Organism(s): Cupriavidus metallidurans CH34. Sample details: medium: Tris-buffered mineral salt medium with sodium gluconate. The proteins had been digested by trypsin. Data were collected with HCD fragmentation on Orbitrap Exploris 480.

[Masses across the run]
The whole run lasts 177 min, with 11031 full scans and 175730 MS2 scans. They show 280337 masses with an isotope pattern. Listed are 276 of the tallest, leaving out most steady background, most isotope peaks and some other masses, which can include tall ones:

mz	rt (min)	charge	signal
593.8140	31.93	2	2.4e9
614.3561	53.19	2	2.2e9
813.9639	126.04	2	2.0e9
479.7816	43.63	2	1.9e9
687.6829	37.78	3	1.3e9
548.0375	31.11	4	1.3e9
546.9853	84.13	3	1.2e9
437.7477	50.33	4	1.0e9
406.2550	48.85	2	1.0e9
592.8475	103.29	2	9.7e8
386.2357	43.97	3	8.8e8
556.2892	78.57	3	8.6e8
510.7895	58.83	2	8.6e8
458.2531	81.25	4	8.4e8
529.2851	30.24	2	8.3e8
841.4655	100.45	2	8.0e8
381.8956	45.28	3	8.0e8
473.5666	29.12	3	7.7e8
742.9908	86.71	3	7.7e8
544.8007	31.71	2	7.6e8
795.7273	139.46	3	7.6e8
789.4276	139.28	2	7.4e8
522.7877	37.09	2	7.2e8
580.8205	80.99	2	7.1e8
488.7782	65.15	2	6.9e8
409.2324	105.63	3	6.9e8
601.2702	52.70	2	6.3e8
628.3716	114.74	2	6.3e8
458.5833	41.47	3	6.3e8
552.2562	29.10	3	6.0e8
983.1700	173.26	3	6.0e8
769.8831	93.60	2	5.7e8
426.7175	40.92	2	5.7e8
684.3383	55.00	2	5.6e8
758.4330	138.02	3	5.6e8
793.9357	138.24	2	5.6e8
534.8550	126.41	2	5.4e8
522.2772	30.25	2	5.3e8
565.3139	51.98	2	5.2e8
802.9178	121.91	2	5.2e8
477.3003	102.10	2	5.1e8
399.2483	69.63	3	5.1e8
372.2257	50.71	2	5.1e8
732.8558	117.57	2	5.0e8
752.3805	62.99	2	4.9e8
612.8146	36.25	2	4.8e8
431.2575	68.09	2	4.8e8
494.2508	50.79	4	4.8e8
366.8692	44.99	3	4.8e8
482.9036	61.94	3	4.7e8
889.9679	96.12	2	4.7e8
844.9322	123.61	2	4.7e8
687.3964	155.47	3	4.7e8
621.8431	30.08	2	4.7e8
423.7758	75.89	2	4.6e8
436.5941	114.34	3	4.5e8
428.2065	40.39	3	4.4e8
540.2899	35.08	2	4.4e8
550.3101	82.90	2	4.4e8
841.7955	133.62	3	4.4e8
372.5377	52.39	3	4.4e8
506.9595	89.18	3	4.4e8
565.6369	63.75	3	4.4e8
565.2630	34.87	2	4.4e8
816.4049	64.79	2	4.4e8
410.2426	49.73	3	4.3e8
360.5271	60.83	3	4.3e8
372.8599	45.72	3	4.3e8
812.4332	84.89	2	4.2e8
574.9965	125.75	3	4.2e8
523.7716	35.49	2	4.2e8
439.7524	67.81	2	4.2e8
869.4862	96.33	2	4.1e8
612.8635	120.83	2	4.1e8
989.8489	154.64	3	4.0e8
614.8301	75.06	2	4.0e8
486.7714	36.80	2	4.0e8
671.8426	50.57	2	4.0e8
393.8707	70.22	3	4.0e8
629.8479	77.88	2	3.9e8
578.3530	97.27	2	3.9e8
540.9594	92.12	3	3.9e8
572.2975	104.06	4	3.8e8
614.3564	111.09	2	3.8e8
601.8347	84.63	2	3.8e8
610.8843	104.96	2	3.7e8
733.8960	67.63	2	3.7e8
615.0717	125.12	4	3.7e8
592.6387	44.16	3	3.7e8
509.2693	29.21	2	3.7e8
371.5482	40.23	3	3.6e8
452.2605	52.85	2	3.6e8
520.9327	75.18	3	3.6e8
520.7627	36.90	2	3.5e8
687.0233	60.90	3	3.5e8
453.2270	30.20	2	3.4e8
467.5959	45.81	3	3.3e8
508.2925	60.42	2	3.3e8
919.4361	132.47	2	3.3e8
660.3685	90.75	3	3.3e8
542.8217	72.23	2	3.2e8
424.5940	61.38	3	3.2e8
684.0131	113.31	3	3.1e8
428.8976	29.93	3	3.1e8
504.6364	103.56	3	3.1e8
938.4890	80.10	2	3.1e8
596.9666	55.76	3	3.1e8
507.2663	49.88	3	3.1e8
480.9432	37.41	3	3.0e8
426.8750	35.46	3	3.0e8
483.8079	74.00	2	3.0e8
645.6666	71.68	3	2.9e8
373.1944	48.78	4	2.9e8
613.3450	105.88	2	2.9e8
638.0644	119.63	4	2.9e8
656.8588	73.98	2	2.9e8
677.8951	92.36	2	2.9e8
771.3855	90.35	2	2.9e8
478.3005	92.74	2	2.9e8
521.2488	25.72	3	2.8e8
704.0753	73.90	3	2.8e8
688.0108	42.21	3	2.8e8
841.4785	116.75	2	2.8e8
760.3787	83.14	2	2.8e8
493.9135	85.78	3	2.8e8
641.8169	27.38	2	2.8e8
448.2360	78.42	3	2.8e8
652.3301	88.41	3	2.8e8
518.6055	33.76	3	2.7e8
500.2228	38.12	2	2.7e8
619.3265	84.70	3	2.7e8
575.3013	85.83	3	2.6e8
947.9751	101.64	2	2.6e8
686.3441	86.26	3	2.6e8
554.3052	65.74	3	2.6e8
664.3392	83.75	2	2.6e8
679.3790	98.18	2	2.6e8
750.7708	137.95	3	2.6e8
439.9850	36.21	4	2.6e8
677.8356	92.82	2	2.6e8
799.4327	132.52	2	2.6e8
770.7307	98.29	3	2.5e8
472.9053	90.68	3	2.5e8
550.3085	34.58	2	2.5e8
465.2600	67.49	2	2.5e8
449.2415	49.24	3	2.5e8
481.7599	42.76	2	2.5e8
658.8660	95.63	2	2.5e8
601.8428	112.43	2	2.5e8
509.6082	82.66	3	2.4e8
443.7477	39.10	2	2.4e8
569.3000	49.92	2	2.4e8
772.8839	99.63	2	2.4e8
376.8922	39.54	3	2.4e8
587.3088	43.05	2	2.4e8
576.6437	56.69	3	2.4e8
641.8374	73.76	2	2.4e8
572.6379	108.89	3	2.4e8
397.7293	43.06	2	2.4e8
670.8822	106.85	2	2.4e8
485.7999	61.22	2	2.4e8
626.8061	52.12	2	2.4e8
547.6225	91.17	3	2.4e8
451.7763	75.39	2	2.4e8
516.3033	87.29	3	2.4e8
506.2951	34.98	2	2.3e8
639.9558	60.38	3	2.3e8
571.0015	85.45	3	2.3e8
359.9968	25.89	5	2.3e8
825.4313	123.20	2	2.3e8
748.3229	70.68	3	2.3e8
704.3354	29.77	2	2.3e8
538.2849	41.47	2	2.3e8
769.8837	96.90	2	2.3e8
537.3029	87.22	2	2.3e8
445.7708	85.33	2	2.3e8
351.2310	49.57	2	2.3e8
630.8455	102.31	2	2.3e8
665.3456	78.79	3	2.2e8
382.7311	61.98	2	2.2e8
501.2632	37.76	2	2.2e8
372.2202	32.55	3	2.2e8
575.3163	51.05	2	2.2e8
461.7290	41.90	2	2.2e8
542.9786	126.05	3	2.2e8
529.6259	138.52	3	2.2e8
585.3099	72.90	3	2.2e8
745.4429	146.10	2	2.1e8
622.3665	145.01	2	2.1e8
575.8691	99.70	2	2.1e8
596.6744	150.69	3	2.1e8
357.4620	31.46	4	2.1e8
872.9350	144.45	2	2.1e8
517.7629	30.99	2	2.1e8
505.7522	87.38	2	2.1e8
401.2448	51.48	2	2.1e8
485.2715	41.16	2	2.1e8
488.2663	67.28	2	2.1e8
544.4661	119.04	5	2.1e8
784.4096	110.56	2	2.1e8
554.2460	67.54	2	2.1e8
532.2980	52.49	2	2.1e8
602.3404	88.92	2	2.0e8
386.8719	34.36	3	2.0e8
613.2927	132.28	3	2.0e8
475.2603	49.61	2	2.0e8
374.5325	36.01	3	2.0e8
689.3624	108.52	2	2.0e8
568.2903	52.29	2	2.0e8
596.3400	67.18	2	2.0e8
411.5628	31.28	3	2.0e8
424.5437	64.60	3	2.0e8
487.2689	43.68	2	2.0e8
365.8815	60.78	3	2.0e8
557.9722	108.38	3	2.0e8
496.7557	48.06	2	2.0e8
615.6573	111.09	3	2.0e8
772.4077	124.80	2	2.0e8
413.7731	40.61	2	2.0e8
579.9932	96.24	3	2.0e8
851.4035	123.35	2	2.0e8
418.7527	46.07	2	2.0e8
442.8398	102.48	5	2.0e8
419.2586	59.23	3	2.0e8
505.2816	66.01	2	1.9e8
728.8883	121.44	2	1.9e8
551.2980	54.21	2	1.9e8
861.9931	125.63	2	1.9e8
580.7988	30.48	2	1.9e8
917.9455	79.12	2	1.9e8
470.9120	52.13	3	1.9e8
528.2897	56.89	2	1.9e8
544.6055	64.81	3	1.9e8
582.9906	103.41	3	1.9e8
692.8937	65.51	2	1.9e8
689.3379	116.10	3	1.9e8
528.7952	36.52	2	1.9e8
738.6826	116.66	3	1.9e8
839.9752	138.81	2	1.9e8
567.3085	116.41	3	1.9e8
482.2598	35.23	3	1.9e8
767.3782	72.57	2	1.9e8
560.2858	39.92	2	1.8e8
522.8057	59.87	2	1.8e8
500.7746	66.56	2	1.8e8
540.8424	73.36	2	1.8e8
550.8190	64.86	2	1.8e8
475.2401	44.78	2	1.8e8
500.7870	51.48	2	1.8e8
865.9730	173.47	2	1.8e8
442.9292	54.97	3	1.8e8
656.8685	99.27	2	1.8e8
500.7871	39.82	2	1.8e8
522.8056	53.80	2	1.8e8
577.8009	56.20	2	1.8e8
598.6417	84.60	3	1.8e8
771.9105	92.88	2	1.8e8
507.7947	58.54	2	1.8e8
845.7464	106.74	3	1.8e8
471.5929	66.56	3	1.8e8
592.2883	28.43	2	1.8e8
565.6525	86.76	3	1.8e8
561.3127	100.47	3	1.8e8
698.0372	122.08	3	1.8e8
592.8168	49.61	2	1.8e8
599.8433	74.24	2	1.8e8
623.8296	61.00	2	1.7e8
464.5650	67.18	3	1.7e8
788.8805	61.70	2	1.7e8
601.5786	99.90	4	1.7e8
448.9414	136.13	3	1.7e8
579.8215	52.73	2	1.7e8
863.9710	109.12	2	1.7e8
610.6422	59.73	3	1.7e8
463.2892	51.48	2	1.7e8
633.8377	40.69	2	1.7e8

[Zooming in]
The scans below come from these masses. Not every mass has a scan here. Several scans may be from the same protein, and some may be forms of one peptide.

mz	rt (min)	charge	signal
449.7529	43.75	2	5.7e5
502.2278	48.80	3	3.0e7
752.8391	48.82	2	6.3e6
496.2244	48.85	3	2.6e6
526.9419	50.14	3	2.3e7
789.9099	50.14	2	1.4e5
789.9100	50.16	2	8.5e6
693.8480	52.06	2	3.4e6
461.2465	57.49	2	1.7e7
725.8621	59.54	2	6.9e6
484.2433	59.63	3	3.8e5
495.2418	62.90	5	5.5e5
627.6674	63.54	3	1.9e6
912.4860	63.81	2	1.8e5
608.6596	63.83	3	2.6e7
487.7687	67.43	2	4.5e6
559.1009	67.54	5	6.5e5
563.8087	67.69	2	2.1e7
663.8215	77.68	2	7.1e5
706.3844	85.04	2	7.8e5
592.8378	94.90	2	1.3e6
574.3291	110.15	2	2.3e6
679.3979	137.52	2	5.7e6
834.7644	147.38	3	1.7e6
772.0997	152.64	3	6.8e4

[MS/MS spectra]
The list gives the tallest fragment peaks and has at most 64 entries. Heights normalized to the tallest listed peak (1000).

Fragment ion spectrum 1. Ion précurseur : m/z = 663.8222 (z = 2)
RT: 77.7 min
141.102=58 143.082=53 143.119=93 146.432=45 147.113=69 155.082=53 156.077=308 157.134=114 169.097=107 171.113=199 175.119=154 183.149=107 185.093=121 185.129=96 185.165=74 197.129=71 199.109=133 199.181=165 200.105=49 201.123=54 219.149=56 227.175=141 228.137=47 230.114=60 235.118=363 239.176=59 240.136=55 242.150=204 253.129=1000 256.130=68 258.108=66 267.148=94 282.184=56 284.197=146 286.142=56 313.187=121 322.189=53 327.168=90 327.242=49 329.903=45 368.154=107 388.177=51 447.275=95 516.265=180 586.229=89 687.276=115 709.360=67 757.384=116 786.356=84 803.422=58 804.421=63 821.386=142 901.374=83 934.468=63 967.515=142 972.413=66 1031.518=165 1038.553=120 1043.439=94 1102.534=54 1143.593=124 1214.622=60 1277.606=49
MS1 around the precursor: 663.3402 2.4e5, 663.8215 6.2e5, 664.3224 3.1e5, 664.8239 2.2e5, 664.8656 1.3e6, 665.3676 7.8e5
Fragment ions:
y1	156.077
y2	253.129
y3	368.154
y5	586.229
y6	687.276
y8	901.374
y9	972.413
y10	1043.439
b2	171.113
b3	284.197
y2-H2O	235.118
a2	143.119
GLA internal	242.150
AAD internal	258.108
ADV internal	286.142
GLAA internal	313.187
ID: IGLAADVTSMDPH
ID confidence: very high
From: Extracellular solute-binding, family 5 ABC-type transporter protein (Rmet_2496, Q1LKF3)

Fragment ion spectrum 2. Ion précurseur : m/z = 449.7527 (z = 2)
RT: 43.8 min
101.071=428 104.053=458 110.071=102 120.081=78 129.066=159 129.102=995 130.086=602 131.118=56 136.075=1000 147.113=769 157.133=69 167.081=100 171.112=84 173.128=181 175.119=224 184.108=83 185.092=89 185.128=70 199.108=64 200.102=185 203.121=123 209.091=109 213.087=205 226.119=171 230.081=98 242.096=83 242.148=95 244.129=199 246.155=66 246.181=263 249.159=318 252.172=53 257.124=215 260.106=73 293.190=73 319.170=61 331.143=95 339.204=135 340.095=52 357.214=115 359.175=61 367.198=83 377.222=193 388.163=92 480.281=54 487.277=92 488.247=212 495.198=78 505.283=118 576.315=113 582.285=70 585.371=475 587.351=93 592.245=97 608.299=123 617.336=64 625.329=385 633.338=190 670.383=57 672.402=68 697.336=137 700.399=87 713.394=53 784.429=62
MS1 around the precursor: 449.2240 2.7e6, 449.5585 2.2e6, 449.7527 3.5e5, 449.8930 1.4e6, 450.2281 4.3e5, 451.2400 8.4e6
Fragment ions:
y1	175.119
y5	585.371
y5²⁺	293.190
y6	700.399
b2	199.108
a2	171.112
ID: TPDPLTVR
ID confidence: low
From: Extracellular solute-binding, family 5 ABC-type transporter protein (Rmet_2496, Q1LKF3), if the peptide is right

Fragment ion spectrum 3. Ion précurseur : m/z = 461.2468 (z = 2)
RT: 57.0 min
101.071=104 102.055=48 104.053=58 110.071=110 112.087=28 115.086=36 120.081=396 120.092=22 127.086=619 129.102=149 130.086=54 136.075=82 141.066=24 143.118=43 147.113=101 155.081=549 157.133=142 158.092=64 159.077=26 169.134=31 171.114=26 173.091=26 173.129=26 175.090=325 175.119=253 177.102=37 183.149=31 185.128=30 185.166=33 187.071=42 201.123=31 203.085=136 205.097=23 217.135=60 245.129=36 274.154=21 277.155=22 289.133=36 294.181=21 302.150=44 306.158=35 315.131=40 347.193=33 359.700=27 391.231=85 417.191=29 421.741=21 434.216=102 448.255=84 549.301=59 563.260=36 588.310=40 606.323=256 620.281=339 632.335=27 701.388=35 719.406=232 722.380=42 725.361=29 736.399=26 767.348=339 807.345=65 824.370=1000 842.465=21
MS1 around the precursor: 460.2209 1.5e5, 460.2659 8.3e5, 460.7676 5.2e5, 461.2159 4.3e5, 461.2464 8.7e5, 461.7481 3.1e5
Fragment ions:
y1	147.113
y2	294.181
y3	391.231
y4	448.255
y5	549.301
y6	606.323
y7	719.406
b2	203.085
y1-H2O	129.102
y1-NH3	130.086
y2-NH3	277.155
y6-H2O	588.310
a2	175.090
GPF internal	302.150
imm(M)	104.053
imm(F)	120.081
ID: AMIGTGPFK
ID confidence: very high
From: Extracellular solute-binding, family 5 ABC-type transporter protein (Rmet_2496, Q1LKF3)

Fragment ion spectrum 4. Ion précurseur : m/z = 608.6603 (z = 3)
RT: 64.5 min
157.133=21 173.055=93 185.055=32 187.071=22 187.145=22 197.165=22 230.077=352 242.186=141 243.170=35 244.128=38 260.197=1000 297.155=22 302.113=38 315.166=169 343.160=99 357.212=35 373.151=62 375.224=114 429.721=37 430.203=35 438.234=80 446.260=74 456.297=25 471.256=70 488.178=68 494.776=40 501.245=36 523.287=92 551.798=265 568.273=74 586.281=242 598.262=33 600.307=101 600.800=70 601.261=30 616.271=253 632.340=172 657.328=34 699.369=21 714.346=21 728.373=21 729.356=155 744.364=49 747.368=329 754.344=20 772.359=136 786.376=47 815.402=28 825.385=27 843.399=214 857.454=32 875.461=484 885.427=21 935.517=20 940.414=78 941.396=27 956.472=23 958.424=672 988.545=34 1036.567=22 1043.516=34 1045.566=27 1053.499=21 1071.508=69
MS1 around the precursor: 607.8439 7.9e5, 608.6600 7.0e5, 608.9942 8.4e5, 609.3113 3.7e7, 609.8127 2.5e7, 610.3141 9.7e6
Fragment ions:
y4	456.297
y8	935.517
y9	1036.567
a2	187.145
ID: LTNAPGSFTSYTKPIAR
ID confidence: low
From: Extracellular solute-binding, family 5 ABC-type transporter protein (Rmet_2496, Q1LKF3), if the peptide is right
Probably co-isolated: DGGIKDWADLK (2+), giving b2 173.055, b3 230.077, y2 260.197, b4 343.160, y3 375.224, y4 446.260, b5 471.256, b6 586.281, y5 632.340, y6 747.368, b7 772.359, b8 843.399, y7 875.461, b9 958.424, y8 988.545, y9 1045.566, b10 1071.508

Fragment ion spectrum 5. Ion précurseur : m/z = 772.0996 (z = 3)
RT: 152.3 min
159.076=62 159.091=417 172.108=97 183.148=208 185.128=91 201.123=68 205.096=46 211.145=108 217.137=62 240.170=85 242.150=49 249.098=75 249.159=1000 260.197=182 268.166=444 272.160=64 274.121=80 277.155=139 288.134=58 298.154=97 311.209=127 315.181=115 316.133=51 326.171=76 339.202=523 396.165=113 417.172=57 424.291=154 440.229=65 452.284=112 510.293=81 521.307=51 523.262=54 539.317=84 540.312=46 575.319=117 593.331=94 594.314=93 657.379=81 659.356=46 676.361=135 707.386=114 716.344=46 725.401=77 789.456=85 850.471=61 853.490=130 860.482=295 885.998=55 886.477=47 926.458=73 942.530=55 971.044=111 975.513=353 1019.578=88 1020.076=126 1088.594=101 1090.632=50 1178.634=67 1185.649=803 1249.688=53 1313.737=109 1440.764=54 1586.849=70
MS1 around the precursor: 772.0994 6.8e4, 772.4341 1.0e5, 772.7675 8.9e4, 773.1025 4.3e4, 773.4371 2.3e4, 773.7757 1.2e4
Fragment ions:
y2	260.197
y4	575.319
y5	676.361
y6	789.456
y7	860.482
y8	975.513
y9	1088.594
y10	1185.649
y10²⁺	593.331
y11	1313.737
y11²⁺	657.379
y13	1586.849
y14²⁺	850.471
y15²⁺	885.998
y16²⁺	942.530
y17²⁺	971.044
y18²⁺	1019.578
b2	277.155
a2	249.159
IP-CO internal	183.148
LA internal	185.128
LS internal	201.123
IP internal	211.145
GLA internal	242.150
IPG internal	268.166
ALS internal	272.160
SW internal	274.121
TW internal	288.134
WK internal	315.181
PLN(deam) internal	326.171
PGLA internal	339.202
PGLAL internal	452.284
PLN(deam)AI internal	510.293
PGLALS internal	539.317
imm(W)	159.091
y18²⁺ 13C	1020.076
ID: YIPGLALSWKPLN(deam)AITWEIK
ID confidence: very high
From: Extracellular solute-binding, family 5 ABC-type transporter protein (Rmet_2496, Q1LKF3)

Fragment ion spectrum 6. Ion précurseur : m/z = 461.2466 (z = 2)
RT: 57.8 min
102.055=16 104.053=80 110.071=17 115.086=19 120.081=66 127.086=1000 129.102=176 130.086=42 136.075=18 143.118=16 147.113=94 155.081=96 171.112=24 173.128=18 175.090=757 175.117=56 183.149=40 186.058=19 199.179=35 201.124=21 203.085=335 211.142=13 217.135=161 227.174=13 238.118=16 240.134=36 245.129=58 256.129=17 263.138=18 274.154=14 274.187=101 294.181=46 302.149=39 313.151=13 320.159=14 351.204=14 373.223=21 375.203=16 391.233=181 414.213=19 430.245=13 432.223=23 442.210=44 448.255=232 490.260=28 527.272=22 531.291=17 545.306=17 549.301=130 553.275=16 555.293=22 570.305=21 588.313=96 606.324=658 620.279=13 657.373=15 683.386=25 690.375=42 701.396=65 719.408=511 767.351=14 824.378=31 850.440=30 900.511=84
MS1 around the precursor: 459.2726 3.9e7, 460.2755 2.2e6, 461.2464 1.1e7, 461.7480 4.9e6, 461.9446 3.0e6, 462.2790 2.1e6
Same precursor as scan 3. The peaks in common include that scan's b2, y1, y2, y3, y4, y5, y6 and y7.
Fragment ions:
y1	147.113
y2	294.181
y3	391.233
y4	448.255
y5	549.301
y6	606.324
y7	719.408
y8	850.440
b2	203.085
y1-H2O	129.102
y1-NH3	130.086
y3-H2O	373.223
y4-H2O	430.245
y5-H2O	531.291
y6-H2O	588.313
y7-H2O	701.396
y7-H2O²⁺	351.204
a2	175.090
GP-CO internal	127.086
IG-CO internal	143.118
GP internal	155.081
IG internal	171.112
PF-CO internal	217.135
TGP-H2O internal	238.118
PF internal	245.129
TGP internal	256.129
GPF internal	302.149
GTGP internal	313.151
imm(M)	104.053
imm(F)	120.081
ID: AMIGTGPFK
ID confidence: very high
From: Extracellular solute-binding, family 5 ABC-type transporter protein (Rmet_2496, Q1LKF3)

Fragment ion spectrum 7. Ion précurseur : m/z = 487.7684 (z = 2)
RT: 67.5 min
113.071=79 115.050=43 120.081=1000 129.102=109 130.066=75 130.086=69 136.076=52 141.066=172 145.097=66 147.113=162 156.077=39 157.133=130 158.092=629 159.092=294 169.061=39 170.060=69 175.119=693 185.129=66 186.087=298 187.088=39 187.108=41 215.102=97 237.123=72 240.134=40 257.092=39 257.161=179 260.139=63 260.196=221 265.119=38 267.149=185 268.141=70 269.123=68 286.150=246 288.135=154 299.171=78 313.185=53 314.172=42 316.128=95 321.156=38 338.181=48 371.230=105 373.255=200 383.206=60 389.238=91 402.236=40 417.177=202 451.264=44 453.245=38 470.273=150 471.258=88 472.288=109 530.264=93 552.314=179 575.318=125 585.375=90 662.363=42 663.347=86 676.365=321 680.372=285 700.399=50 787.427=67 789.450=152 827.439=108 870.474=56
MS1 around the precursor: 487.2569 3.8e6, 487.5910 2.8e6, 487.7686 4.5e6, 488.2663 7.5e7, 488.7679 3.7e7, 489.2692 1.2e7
Compared with scan 5, the neutral mass is about 1339.75 Da lighter. The peaks in common include that scan's y2, y4, y5 and y6.
Fragment ions:
y1	147.113
y2	260.196
y3	389.238
y4	575.318
y5	676.365
y6	789.450
b2	186.087
b3	299.171
y1-H2O	129.102
y1-NH3	130.086
y3-H2O	371.230
b2-NH3	169.061
a2	158.092
TWE internal	417.177
ITWE internal	530.264
imm(W)	159.092
ID: NAITWEIK
ID confidence: very high
From: Extracellular solute-binding, family 5 ABC-type transporter protein (Rmet_2496, Q1LKF3)

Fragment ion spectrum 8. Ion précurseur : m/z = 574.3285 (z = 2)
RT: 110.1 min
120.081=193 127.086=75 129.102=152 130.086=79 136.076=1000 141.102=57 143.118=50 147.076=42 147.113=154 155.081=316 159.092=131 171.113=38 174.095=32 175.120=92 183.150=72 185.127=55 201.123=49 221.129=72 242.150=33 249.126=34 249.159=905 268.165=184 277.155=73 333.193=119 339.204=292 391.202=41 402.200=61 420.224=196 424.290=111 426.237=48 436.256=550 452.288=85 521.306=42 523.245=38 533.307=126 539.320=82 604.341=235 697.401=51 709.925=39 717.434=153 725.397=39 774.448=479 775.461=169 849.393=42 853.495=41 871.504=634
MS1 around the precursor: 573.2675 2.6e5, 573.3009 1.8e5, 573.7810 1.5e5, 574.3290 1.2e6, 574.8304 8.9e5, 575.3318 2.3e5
Compared with scan 5, this peptide measures about 1166.63 Da lighter. Shared peaks include scan 5's b2. Shifted by that mass, divided by the ion's charge: scan 5's y13 to 420.224 (y3 here), y18²⁺ to 436.256 (y8²⁺ here).
Fragment ions:
y1	147.113
y2	333.193
y3	420.224
y4	533.307
y5	604.341
y6	717.434
y7	774.448
y8	871.504
y8²⁺	436.256
b2	277.155
y1-H2O	129.102
y1-NH3	130.086
y8-H2O	853.495
a2	249.159
PG-CO internal	127.086
GL-CO internal	143.118
PG internal	155.081
GL internal	171.113
LA internal	185.127
LS internal	201.123
GLA internal	242.150
IPG internal	268.165
PGLA internal	339.204
PGLAL internal	452.288
PGLALS internal	539.320
imm(Y)	136.076
imm(W)	159.092
ID: YIPGLALSWK
ID confidence: very high
From: Extracellular solute-binding, family 5 ABC-type transporter protein (Rmet_2496, Q1LKF3)

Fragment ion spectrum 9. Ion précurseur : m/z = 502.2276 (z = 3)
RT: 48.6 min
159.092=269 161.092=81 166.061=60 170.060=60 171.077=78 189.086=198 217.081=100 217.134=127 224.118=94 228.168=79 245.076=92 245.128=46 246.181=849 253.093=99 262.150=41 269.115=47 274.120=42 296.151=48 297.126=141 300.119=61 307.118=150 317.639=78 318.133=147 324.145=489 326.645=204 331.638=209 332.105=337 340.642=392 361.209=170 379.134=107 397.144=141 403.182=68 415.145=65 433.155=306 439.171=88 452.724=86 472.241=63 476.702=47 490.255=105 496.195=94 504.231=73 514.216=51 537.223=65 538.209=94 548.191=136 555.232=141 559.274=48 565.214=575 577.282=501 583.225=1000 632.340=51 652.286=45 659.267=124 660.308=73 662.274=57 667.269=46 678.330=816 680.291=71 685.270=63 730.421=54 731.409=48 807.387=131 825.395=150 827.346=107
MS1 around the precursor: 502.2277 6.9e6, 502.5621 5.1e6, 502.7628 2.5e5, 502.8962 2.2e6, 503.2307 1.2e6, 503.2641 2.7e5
Fragment ions:
y2	246.181
y3	361.209
y4	490.255
y5	577.282
y6	678.330
y7	825.395
b2	324.145
b3	439.171
b4	496.195
b5	583.225
b6²⁺	340.642
b7	827.346
y2-H2O	228.168
y4-H2O	472.241
y5-H2O	559.274
y7-H2O	807.387
y8-H2O²⁺	452.724
b5-H2O	565.214
b6-H2O	662.274
b6-H2O²⁺	331.638
a2	296.151
a5	555.232
TS-CO internal	161.092
TS-H2O internal	171.077
TS internal	189.086
SE internal	217.081
PF-CO internal	217.134
ED internal	245.076
PF internal	245.128
HD internal	253.093
HDGS internal	397.144
TSED internal	433.155
imm(W)	159.092
ID: WHDGSPFTSEDVK
ID confidence: very high
From: Extracellular solute-binding, family 5 ABC-type transporter protein (Rmet_2496, Q1LKF3)

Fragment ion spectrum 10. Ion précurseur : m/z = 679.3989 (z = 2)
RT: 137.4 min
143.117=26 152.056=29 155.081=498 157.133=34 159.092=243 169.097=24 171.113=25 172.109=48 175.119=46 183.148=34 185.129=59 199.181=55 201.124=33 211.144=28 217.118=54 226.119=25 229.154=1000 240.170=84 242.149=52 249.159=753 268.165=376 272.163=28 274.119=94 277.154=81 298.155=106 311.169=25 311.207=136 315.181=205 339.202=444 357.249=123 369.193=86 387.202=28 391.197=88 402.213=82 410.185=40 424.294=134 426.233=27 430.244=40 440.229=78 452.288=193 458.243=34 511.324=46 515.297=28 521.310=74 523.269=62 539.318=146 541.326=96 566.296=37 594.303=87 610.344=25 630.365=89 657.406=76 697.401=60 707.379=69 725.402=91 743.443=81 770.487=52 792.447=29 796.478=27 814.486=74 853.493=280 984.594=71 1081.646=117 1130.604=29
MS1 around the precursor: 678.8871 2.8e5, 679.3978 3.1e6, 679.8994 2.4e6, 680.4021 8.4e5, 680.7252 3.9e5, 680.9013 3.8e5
Compared with scan 8, the neutral mass is about 210.14 Da heavier. Shared peaks include that scan's b2. Moved by the same mass: scan 8's y1 to 357.249 (y3 here), y3 to 630.365 (y5 here), y4 to 743.443 (y6 here), y5 to 814.486 (y7 here), y7 to 984.594 (y9 here).
Fragment ions:
y2	229.154
y3	357.249
y5	630.365
y6	743.443
y7	814.486
y9	984.594
y10	1081.646
y10²⁺	541.326
b2	277.154
y2-H2O	211.144
y7-H2O	796.478
a2	249.159
GLA internal	242.149
IPG internal	268.165
ALS internal	272.163
PGLA internal	339.202
LSW-H2O internal	369.193
LSW internal	387.202
SWK internal	402.213
PGLAL internal	452.288
ALSW internal	458.243
LSWK internal	515.297
PGLALS internal	539.318
imm(W)	159.092
ID: YIPGLALSWKPL
ID confidence: very high
From: Extracellular solute-binding, family 5 ABC-type transporter protein (Rmet_2496, Q1LKF3)

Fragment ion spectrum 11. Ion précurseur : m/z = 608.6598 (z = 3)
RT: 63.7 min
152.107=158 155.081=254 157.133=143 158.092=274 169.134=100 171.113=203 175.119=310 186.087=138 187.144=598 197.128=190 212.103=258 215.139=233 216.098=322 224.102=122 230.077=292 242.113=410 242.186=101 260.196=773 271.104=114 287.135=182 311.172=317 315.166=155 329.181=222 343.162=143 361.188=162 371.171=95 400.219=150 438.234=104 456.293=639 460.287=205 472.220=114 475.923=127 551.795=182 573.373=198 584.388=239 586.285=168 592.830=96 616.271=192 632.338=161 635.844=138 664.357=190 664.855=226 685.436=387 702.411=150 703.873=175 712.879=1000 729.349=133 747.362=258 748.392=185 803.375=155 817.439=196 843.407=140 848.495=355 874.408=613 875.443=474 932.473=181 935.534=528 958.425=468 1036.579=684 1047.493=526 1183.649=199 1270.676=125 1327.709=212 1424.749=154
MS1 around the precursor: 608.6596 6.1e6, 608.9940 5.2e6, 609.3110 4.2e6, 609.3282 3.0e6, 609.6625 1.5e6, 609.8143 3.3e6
Fragment ions:
y1	175.119
y4	456.293
y5	584.388
y6	685.436
y7	848.495
y8	935.534
y9	1036.579
y10	1183.649
y11	1270.676
y11²⁺	635.844
y12	1327.709
y12²⁺	664.357
y13	1424.749
y13²⁺	712.879
y14²⁺	748.392
b2	215.139
b3	329.181
b4	400.219
y1-NH3	158.092
y13-H2O²⁺	703.873
b2-H2O	197.128
b3-H2O	311.172
a2	187.144
PG internal	155.081
NA internal	186.087
TN internal	216.098
PGS-H2O internal	224.102
PGS internal	242.113
TNA internal	287.135
y12²⁺ 13C	664.855
ID: LTNAPGSFTSYTKPIAR
ID confidence: very high
From: Extracellular solute-binding, family 5 ABC-type transporter protein (Rmet_2496, Q1LKF3)
Probably co-isolated: GLDDDEIATIR (2+), giving b2 171.113, y4 460.287, y5 573.373, y6 702.411, y7 817.439, y8 932.473, y9 1047.493

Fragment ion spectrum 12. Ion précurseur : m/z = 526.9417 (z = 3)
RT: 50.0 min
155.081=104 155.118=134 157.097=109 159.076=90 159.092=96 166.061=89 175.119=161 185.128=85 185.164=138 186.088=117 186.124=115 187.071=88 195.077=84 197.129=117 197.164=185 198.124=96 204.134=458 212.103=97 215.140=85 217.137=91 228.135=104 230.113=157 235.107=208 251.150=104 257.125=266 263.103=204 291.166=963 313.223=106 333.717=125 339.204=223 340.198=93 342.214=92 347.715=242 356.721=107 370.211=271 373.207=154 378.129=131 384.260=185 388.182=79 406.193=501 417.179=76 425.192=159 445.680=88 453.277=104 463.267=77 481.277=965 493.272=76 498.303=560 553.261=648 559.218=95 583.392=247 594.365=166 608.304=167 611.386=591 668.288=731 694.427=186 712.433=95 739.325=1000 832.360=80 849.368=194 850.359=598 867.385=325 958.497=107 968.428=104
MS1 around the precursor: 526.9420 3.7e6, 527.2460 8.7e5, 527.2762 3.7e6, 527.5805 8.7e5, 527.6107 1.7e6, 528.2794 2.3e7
Fragment ions:
y2	204.134
y3	291.166
y4	406.193
y5	553.261
y6	668.288
y7	739.325
y8	867.385
y9	968.428
b3	313.223
b4	384.260
b5	498.303
b6	611.386
b7	712.433
b7²⁺	356.721
y2-H2O	186.124
y4-H2O	388.182
y8-H2O	849.368
y8-NH3	850.359
y8-H2O²⁺	425.192
b5-NH3	481.277
b6-NH3	594.365
b7-H2O	694.427
b7-H2O²⁺	347.715
a6	583.392
AD-CO internal	159.076
IA internal	185.128
AN internal	186.088
AD internal	187.071
LT-H2O internal	197.129
TQ-H2O internal	212.103
LT internal	215.140
NL internal	228.135
TQ internal	230.113
DF-CO internal	235.107
AAN internal	257.125
DF internal	263.103
IAAN internal	370.211
DFD internal	378.129
ID: KIAANLTQADFDSGK
ID confidence: very high
From: Extracellular solute-binding, family 5 ABC-type transporter protein (Rmet_2496, Q1LKF3)

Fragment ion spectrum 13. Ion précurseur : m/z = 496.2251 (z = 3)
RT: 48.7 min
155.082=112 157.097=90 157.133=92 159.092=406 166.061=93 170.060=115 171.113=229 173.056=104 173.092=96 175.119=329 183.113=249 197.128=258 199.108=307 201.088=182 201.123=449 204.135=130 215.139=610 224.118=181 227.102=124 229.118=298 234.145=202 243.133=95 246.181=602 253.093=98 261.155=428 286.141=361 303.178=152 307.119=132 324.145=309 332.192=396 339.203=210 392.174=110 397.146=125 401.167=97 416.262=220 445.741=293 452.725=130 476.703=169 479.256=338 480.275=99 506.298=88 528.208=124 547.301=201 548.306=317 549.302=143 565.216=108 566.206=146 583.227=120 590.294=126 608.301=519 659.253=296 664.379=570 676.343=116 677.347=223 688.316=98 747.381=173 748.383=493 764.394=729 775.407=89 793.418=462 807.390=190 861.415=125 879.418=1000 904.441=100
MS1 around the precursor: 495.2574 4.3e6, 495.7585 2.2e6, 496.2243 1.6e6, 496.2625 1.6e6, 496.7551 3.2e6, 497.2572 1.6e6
Fragment ions:
y2	246.181
y7	807.390
y8	904.441
y8²⁺	452.725
b2	324.145
b5	583.227
b5-H2O	565.216
imm(W)	159.092
ID: WHDGSPFT(-h2o)SEDVK
ID confidence: very low
Other contenders: WHDGSPFTSED(-h2o)VK (very low); WHDGSPFTS(-h2o)EDVK (very low); WHDGSPFTSE(-h2o)DVK (very low)
Positional isomers that this scan does not fully resolve.
From: Extracellular solute-binding, family 5 ABC-type transporter protein (Rmet_2496, Q1LKF3), if the peptide is right

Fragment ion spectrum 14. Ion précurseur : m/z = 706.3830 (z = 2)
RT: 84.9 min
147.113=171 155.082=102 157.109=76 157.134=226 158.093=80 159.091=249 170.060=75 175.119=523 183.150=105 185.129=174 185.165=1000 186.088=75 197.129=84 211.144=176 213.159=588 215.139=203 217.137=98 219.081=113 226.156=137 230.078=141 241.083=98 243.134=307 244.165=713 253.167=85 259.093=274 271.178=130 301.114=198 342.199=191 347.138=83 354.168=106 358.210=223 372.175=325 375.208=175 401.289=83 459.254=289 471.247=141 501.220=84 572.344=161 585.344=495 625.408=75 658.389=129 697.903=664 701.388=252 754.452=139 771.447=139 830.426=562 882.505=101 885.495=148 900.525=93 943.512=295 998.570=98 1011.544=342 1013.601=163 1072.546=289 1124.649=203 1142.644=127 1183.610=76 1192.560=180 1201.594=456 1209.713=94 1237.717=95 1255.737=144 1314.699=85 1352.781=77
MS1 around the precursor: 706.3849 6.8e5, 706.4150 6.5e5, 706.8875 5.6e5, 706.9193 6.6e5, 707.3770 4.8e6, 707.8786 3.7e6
Fragment ions:
y1	147.113
y2	244.165
y3	375.208
y5	585.344
y7	771.447
y8	885.495
y9	998.570
b2	185.129
y2-H2O	226.156
a2	157.134
a3	271.178
ID: LANDLNSVPIMPK
ID confidence: very high
From: Extracellular solute-binding, family 5 ABC-type transporter protein (Rmet_2496, Q1LKF3)

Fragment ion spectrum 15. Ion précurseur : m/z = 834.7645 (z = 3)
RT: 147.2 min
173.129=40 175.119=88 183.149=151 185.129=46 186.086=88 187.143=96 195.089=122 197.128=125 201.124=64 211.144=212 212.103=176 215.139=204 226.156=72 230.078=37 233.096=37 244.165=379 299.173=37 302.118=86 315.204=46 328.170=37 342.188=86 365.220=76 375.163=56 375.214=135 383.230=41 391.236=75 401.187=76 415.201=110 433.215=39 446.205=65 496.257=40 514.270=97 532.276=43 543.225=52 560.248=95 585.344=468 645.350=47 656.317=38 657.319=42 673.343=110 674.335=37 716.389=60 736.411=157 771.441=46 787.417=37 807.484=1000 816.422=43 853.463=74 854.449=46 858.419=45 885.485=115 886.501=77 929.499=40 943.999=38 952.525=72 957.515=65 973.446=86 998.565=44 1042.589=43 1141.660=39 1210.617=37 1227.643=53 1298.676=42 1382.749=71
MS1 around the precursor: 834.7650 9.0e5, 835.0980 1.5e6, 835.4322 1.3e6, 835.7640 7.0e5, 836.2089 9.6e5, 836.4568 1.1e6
Against scan 14, the neutral mass is about 1090.52 Da heavier. The peaks in common include scan 14's y2, y5, y7, y8 and y9.
Fragment ions:
y2	244.165
y5	585.344
y7	771.441
y8	885.485
y9	998.565
y11	1227.643
y12	1298.676
b2	215.139
b4	433.215
b5	532.276
y2-H2O	226.156
y11-NH3	1210.617
b2-H2O	197.128
b3-H2O	328.170
b4-H2O	415.201
b5-H2O	514.270
a2	187.143
ANL internal	299.173
PNYA internal	446.205
PNYAN internal	560.248
ID: LTMSVPNYANLANDLNSVPIMPK
ID confidence: high
From: Extracellular solute-binding, family 5 ABC-type transporter protein (Rmet_2496, Q1LKF3)

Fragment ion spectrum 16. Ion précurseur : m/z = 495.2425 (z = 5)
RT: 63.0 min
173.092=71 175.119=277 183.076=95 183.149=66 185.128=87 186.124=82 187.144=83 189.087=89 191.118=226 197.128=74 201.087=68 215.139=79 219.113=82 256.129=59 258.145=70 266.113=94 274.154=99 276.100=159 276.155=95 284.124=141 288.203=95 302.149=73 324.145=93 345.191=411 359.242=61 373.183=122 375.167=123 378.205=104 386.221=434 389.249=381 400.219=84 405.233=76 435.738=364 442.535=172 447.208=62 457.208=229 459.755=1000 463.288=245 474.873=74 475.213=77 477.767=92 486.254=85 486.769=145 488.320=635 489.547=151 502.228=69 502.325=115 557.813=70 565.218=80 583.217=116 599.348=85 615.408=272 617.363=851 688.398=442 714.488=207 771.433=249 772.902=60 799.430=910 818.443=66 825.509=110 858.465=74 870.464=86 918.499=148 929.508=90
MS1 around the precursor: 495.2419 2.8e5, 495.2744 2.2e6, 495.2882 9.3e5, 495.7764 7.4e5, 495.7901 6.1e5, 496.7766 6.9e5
Fragment ions:
y2	276.155
y6	771.433
y6²⁺	386.221
y7	858.465
y8	929.508
y9²⁺	557.813
y10³⁺	405.233
y13²⁺	772.902
b2	324.145
y2-H2O	258.145
b5-H2O	565.218
ID: WHDGSPFTSEDVK(cam)ASLERPEK
ID confidence: low
From: Extracellular solute-binding, family 5 ABC-type transporter protein (Rmet_2496, Q1LKF3), if the peptide is right

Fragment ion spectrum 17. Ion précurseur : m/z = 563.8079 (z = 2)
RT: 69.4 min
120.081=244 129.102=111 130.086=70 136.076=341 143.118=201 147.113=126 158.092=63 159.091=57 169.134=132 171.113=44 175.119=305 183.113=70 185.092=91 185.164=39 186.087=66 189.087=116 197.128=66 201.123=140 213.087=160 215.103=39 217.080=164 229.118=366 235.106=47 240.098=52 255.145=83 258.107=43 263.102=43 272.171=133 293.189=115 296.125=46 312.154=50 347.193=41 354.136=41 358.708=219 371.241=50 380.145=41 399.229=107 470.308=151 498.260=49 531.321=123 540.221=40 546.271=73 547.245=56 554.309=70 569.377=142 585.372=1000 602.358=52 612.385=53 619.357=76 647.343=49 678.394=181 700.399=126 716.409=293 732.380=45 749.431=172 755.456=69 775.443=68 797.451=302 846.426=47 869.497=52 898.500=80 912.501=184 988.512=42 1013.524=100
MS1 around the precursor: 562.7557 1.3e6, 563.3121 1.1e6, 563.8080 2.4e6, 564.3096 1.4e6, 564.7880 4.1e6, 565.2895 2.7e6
Fragment ions:
y1	175.119
y5	585.372
y5²⁺	293.189
y6	700.399
y7	797.451
y7²⁺	399.229
y8	898.500
y9	1013.524
b2	229.118
y1-NH3	158.092
y4-H2O	470.308
y9-H2O²⁺	498.260
b3-H2O	312.154
a2	201.123
ID: IDTPDPLTVR
ID confidence: very high
From: Extracellular solute-binding, family 5 ABC-type transporter protein (Rmet_2496, Q1LKF3)
Probably co-isolated: SEYAFSVAVR (2+), giving b2 217.080, b3 380.145, y5 531.321, y6 678.394, y7 749.431

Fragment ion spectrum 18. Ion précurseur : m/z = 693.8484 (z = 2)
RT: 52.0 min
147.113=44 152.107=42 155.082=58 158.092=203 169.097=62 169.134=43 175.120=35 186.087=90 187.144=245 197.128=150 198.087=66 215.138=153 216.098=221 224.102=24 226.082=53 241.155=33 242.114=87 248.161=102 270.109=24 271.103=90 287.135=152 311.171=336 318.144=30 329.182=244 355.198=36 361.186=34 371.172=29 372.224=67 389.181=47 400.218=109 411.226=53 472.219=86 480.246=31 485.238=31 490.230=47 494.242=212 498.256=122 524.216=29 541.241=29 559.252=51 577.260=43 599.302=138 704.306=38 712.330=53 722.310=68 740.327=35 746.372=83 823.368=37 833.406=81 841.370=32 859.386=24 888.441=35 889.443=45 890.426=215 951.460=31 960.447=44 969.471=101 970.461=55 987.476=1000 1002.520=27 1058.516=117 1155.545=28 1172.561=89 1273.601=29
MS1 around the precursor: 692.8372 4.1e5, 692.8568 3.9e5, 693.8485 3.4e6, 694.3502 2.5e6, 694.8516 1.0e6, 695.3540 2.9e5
Compared with scan 11, this peptide measures about 437.28 Da lighter. Recurring here: that scan's b2, b3 and b4. Shifted by that mass: scan 11's y5 to 147.113 (y1 here), y6 to 248.161 (y2 here), y7 to 411.226 (y3 here), y8 to 498.256 (y4 here), y9 to 599.302 (y5 here).
Fragment ions:
y1	147.113
y2	248.161
y3	411.226
y4	498.256
y5	599.302
y6	746.372
y7	833.406
y8	890.426
y9	987.476
y9²⁺	494.242
y10	1058.516
y11	1172.561
y12	1273.601
b2	215.138
b3	329.182
b4	400.218
b9	889.443
y9-H2O	969.471
y9-NH3	970.461
y9-H2O²⁺	485.238
y11-NH3	1155.545
b2-H2O	197.128
b3-H2O	311.171
b5-NH3	480.246
a2	187.144
a4	372.224
PG internal	155.082
NA-CO internal	158.092
AP internal	169.097
NA internal	186.087
TN-H2O internal	198.087
TN internal	216.098
PGS-H2O internal	224.102
PGS internal	242.114
TNA internal	287.135
PGSF internal	389.181
PGSFT internal	490.230
PGSFTS internal	577.260
ID: LTNAPGSFTSYTK
ID confidence: very high
From: Extracellular solute-binding, family 5 ABC-type transporter protein (Rmet_2496, Q1LKF3)

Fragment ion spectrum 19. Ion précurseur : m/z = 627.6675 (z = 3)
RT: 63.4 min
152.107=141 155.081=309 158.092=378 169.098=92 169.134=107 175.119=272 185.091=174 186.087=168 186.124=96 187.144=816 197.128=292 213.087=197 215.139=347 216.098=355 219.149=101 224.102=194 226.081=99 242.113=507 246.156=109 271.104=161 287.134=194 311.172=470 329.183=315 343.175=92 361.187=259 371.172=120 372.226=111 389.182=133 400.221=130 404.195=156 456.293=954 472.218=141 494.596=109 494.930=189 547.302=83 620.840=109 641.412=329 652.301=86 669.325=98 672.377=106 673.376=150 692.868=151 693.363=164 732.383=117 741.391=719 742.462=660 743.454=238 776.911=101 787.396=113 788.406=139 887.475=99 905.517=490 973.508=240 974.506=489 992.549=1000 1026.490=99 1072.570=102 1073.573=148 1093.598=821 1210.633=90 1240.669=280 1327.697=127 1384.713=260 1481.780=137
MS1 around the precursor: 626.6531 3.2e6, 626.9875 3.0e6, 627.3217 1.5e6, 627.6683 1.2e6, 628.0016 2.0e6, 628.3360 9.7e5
Against scan 11, the neutral mass is about 57.02 Da heavier. Recurring here: scan 11's b2, b3, b4, y1 and y4. Shifted by that mass: scan 11's y5 to 641.412, y6 to 742.462, y7 to 905.517, y8 to 992.549, y9 to 1093.598.
Fragment ions:
y1	175.119
y2	246.156
y4	456.293
y5	641.412
y6	742.462
y7	905.517
y8	992.549
y9	1093.598
y9²⁺	547.302
y10	1240.669
y10²⁺	620.840
y11	1327.697
y12	1384.713
y12²⁺	692.868
y13	1481.780
y13²⁺	741.391
y14²⁺	776.911
b2	215.139
b3	329.183
b4	400.221
b8	788.406
y1-NH3	158.092
y13-H2O²⁺	732.383
b2-H2O	197.128
b3-H2O	311.172
a2	187.144
a4	372.226
PG internal	155.081
AP internal	169.098
NA internal	186.087
TN internal	216.098
PGS-H2O internal	224.102
PGS internal	242.113
TNA internal	287.134
PGSF internal	389.182
ID: LTNAPGSFTSYTK(cam)PIAR
ID confidence: high
From: Extracellular solute-binding, family 5 ABC-type transporter protein (Rmet_2496, Q1LKF3)

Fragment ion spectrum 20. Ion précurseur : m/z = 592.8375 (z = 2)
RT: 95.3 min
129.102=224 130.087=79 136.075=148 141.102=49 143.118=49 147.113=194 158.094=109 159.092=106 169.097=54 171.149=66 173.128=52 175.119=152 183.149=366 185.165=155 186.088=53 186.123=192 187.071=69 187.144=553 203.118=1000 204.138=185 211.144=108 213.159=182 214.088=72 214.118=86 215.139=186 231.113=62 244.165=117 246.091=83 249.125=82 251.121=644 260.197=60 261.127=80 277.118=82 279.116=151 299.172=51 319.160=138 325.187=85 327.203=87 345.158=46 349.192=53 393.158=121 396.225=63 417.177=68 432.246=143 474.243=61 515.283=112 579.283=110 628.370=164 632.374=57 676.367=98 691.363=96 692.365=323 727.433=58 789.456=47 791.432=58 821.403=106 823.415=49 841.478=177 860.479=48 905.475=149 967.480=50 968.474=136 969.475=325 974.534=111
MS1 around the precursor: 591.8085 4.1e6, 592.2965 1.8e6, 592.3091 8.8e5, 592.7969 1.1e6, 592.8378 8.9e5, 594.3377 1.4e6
Against scan 7, this peptide measures about 210.14 Da heavier. Recurring here: scan 7's y1, y2, y5 and y6. Shifted by that mass: that scan's b2 to 396.225 (b4 here).
Fragment ions:
y1	147.113
y2	260.197
y5	676.367
y6	789.456
y7	860.479
y8	974.534
b2	211.144
b3	325.187
b4	396.225
y1-H2O	129.102
y1-NH3	130.087
a2	183.149
imm(W)	159.092
ID: PLNAITWEIK
ID confidence: high
From: Extracellular solute-binding, family 5 ABC-type transporter protein (Rmet_2496, Q1LKF3)

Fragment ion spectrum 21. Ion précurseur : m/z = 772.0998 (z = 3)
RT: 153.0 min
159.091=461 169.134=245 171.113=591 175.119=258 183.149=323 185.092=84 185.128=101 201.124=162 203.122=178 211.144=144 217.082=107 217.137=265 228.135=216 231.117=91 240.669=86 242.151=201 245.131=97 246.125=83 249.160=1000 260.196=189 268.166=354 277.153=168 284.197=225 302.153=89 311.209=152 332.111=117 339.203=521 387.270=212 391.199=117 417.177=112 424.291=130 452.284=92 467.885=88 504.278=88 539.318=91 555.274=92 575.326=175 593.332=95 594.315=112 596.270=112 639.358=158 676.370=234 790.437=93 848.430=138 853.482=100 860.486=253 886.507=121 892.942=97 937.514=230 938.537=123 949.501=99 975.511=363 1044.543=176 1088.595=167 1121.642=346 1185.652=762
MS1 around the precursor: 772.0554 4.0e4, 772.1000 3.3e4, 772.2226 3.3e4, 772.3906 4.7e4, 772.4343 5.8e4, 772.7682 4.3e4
Same precursor as scan 5. The peaks in common include scan 5's y2, y4, y5, y7, y8, y9, y10 and y10²⁺.
Fragment ions:
y2	260.196
y4	575.326
y5	676.370
y7	860.486
y8	975.511
y9	1088.595
y10	1185.652
y10²⁺	593.332
b2	277.153
a2	249.160
GLA internal	242.151
IPG internal	268.166
PGLA internal	339.203
TWE internal	417.177
PGLAL internal	452.284
PGLALS internal	539.318
imm(W)	159.091
ID: YIPGLALSWKPLN(deam)AITWEIK
ID confidence: high
From: Extracellular solute-binding, family 5 ABC-type transporter protein (Rmet_2496, Q1LKF3)

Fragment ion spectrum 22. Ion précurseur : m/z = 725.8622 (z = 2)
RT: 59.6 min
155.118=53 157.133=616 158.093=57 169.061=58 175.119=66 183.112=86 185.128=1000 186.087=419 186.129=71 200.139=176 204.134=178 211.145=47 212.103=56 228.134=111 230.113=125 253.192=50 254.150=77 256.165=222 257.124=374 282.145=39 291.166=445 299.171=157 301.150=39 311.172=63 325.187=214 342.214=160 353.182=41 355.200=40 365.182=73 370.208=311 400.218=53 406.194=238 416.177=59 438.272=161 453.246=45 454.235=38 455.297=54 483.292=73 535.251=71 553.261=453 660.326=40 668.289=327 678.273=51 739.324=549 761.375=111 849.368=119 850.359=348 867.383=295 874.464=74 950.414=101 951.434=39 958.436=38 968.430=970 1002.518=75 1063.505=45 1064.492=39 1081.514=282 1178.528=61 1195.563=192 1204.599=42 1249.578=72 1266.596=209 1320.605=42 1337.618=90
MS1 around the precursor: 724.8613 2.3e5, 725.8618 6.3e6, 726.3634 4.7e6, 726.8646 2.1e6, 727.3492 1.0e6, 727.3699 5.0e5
Against scan 12, this peptide measures about 128.09 Da lighter. The peaks in common include scan 12's y2, y3, y4, y5, y6, y7, y8 and y9. Shifted by that mass: scan 12's b3 to 185.128 (b2 here), b4 to 256.165 (b3 here), b5 to 370.208 (b4 here), b6 to 483.292 (b5 here).
Fragment ions:
y2	204.134
y3	291.166
y4	406.194
y5	553.261
y6	668.289
y7	739.324
y8	867.383
y9	968.430
y10	1081.514
y11	1195.563
y12	1266.596
b2	185.128
b3	256.165
b4	370.208
b5	483.292
y5-H2O	535.251
y8-H2O	849.368
y8-NH3	850.359
y9-H2O	950.414
y10-H2O	1063.505
y10-NH3	1064.492
y11-NH3	1178.528
y12-NH3	1249.578
y13-NH3	1320.605
b4-NH3	353.182
a2	157.133
a4	342.214
a5	455.297
AN-CO internal	158.093
AN internal	186.087
NL-CO internal	200.139
TQ-H2O internal	212.103
NL internal	228.134
TQ internal	230.113
AAN internal	257.124
ANL internal	299.171
TQA internal	301.150
ANLT internal	400.218
TQAD internal	416.177
b2 13C	186.129
ID: IAANLTQADFDSGK
ID confidence: very high
From: Extracellular solute-binding, family 5 ABC-type transporter protein (Rmet_2496, Q1LKF3)

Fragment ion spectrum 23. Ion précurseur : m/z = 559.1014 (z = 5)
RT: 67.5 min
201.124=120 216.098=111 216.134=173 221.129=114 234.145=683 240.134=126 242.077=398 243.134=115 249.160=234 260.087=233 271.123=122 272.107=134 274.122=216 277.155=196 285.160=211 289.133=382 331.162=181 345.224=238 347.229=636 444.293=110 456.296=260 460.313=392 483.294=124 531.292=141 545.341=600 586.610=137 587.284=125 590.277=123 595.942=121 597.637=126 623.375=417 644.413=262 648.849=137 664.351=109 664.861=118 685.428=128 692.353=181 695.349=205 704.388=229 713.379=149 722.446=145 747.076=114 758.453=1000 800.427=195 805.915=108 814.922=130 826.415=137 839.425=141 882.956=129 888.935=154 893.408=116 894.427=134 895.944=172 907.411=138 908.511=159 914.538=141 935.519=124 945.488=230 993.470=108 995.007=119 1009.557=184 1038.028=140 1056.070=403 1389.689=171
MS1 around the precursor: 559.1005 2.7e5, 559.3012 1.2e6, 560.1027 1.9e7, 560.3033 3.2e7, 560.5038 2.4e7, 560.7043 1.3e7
Fragment ions:
y4	456.296
y6	685.428
y8	935.519
y12²⁺	664.351
y19³⁺	713.379
b11²⁺	648.849
ID: ASLERPEK(cam)LTNAPGSFTSYTKPIAR
ID confidence: very low
Other contenders: (cam)-ASLERPEKLTNAPGSFTSYTKPIAR (very low)
Positional isomers that this scan does not fully resolve.
From: Extracellular solute-binding, family 5 ABC-type transporter protein (Rmet_2496, Q1LKF3), if the peptide is right

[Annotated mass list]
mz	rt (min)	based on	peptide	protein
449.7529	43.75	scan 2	TPDPLTVR (uncertain)	Extracellular solute-binding, family 5 ABC-type transporter protein (Q1LKF3), if the peptide is right
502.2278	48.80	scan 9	WHDGSPFTSEDVK	Extracellular solute-binding, family 5 ABC-type transporter protein (Q1LKF3)
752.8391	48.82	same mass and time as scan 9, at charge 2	WHDGSPFTSEDVK	Extracellular solute-binding, family 5 ABC-type transporter protein (Q1LKF3)
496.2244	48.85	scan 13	WHDGSPFT(-h2o)SEDVK (only a guess)	Extracellular solute-binding, family 5 ABC-type transporter protein (Q1LKF3), if the peptide is right
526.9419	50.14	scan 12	KIAANLTQADFDSGK	Extracellular solute-binding, family 5 ABC-type transporter protein (Q1LKF3)
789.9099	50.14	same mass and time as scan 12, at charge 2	KIAANLTQADFDSGK	Extracellular solute-binding, family 5 ABC-type transporter protein (Q1LKF3)
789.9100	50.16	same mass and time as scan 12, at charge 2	KIAANLTQADFDSGK	Extracellular solute-binding, family 5 ABC-type transporter protein (Q1LKF3)
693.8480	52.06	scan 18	LTNAPGSFTSYTK	Extracellular solute-binding, family 5 ABC-type transporter protein (Q1LKF3)
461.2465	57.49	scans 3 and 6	AMIGTGPFK	Extracellular solute-binding, family 5 ABC-type transporter protein (Q1LKF3)
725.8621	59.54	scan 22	IAANLTQADFDSGK	Extracellular solute-binding, family 5 ABC-type transporter protein (Q1LKF3)
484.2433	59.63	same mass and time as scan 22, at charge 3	IAANLTQADFDSGK	Extracellular solute-binding, family 5 ABC-type transporter protein (Q1LKF3)
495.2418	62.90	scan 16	WHDGSPFTSEDVK(cam)ASLERPEK (only a guess)	Extracellular solute-binding, family 5 ABC-type transporter protein (Q1LKF3), if the peptide is right
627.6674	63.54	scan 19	LTNAPGSFTSYTK(cam)PIAR	Extracellular solute-binding, family 5 ABC-type transporter protein (Q1LKF3)
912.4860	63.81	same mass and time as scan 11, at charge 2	LTNAPGSFTSYTKPIAR	Extracellular solute-binding, family 5 ABC-type transporter protein (Q1LKF3)
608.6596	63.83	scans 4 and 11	LTNAPGSFTSYTKPIAR	Extracellular solute-binding, family 5 ABC-type transporter protein (Q1LKF3)
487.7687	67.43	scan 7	NAITWEIK	Extracellular solute-binding, family 5 ABC-type transporter protein (Q1LKF3)
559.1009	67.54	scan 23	ASLERPEK(cam)LTNAPGSFTSYTKPIAR (only a guess)	Extracellular solute-binding, family 5 ABC-type transporter protein (Q1LKF3), if the peptide is right
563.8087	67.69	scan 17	IDTPDPLTVR	Extracellular solute-binding, family 5 ABC-type transporter protein (Q1LKF3)
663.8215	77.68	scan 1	IGLAADVTSMDPH	Extracellular solute-binding, family 5 ABC-type transporter protein (Q1LKF3)
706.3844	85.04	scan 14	LANDLNSVPIMPK	Extracellular solute-binding, family 5 ABC-type transporter protein (Q1LKF3)
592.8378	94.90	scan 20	PLNAITWEIK	Extracellular solute-binding, family 5 ABC-type transporter protein (Q1LKF3)
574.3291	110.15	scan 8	YIPGLALSWK	Extracellular solute-binding, family 5 ABC-type transporter protein (Q1LKF3)
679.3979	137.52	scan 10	YIPGLALSWKPL	Extracellular solute-binding, family 5 ABC-type transporter protein (Q1LKF3)
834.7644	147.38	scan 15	LTMSVPNYANLANDLNSVPIMPK	Extracellular solute-binding, family 5 ABC-type transporter protein (Q1LKF3)
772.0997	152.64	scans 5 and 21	YIPGLALSWKPLN(deam)AITWEIK	Extracellular solute-binding, family 5 ABC-type transporter protein (Q1LKF3)

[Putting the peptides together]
- Scans 1, 3, 5, 6, 7, 8, 9, 10, 11, 12, 14, 15, 17, 18, 19, 20, 21 and 22: 15 peptides of Extracellular solute-binding, family 5 ABC-type transporter protein (Rmet_2496, Q1LKF3). These scans cover residues 45-57, 84-103, 110-122 and 131-204 of its 538 residues. Scans 2, 4, 13, 16 and 23 may belong here too.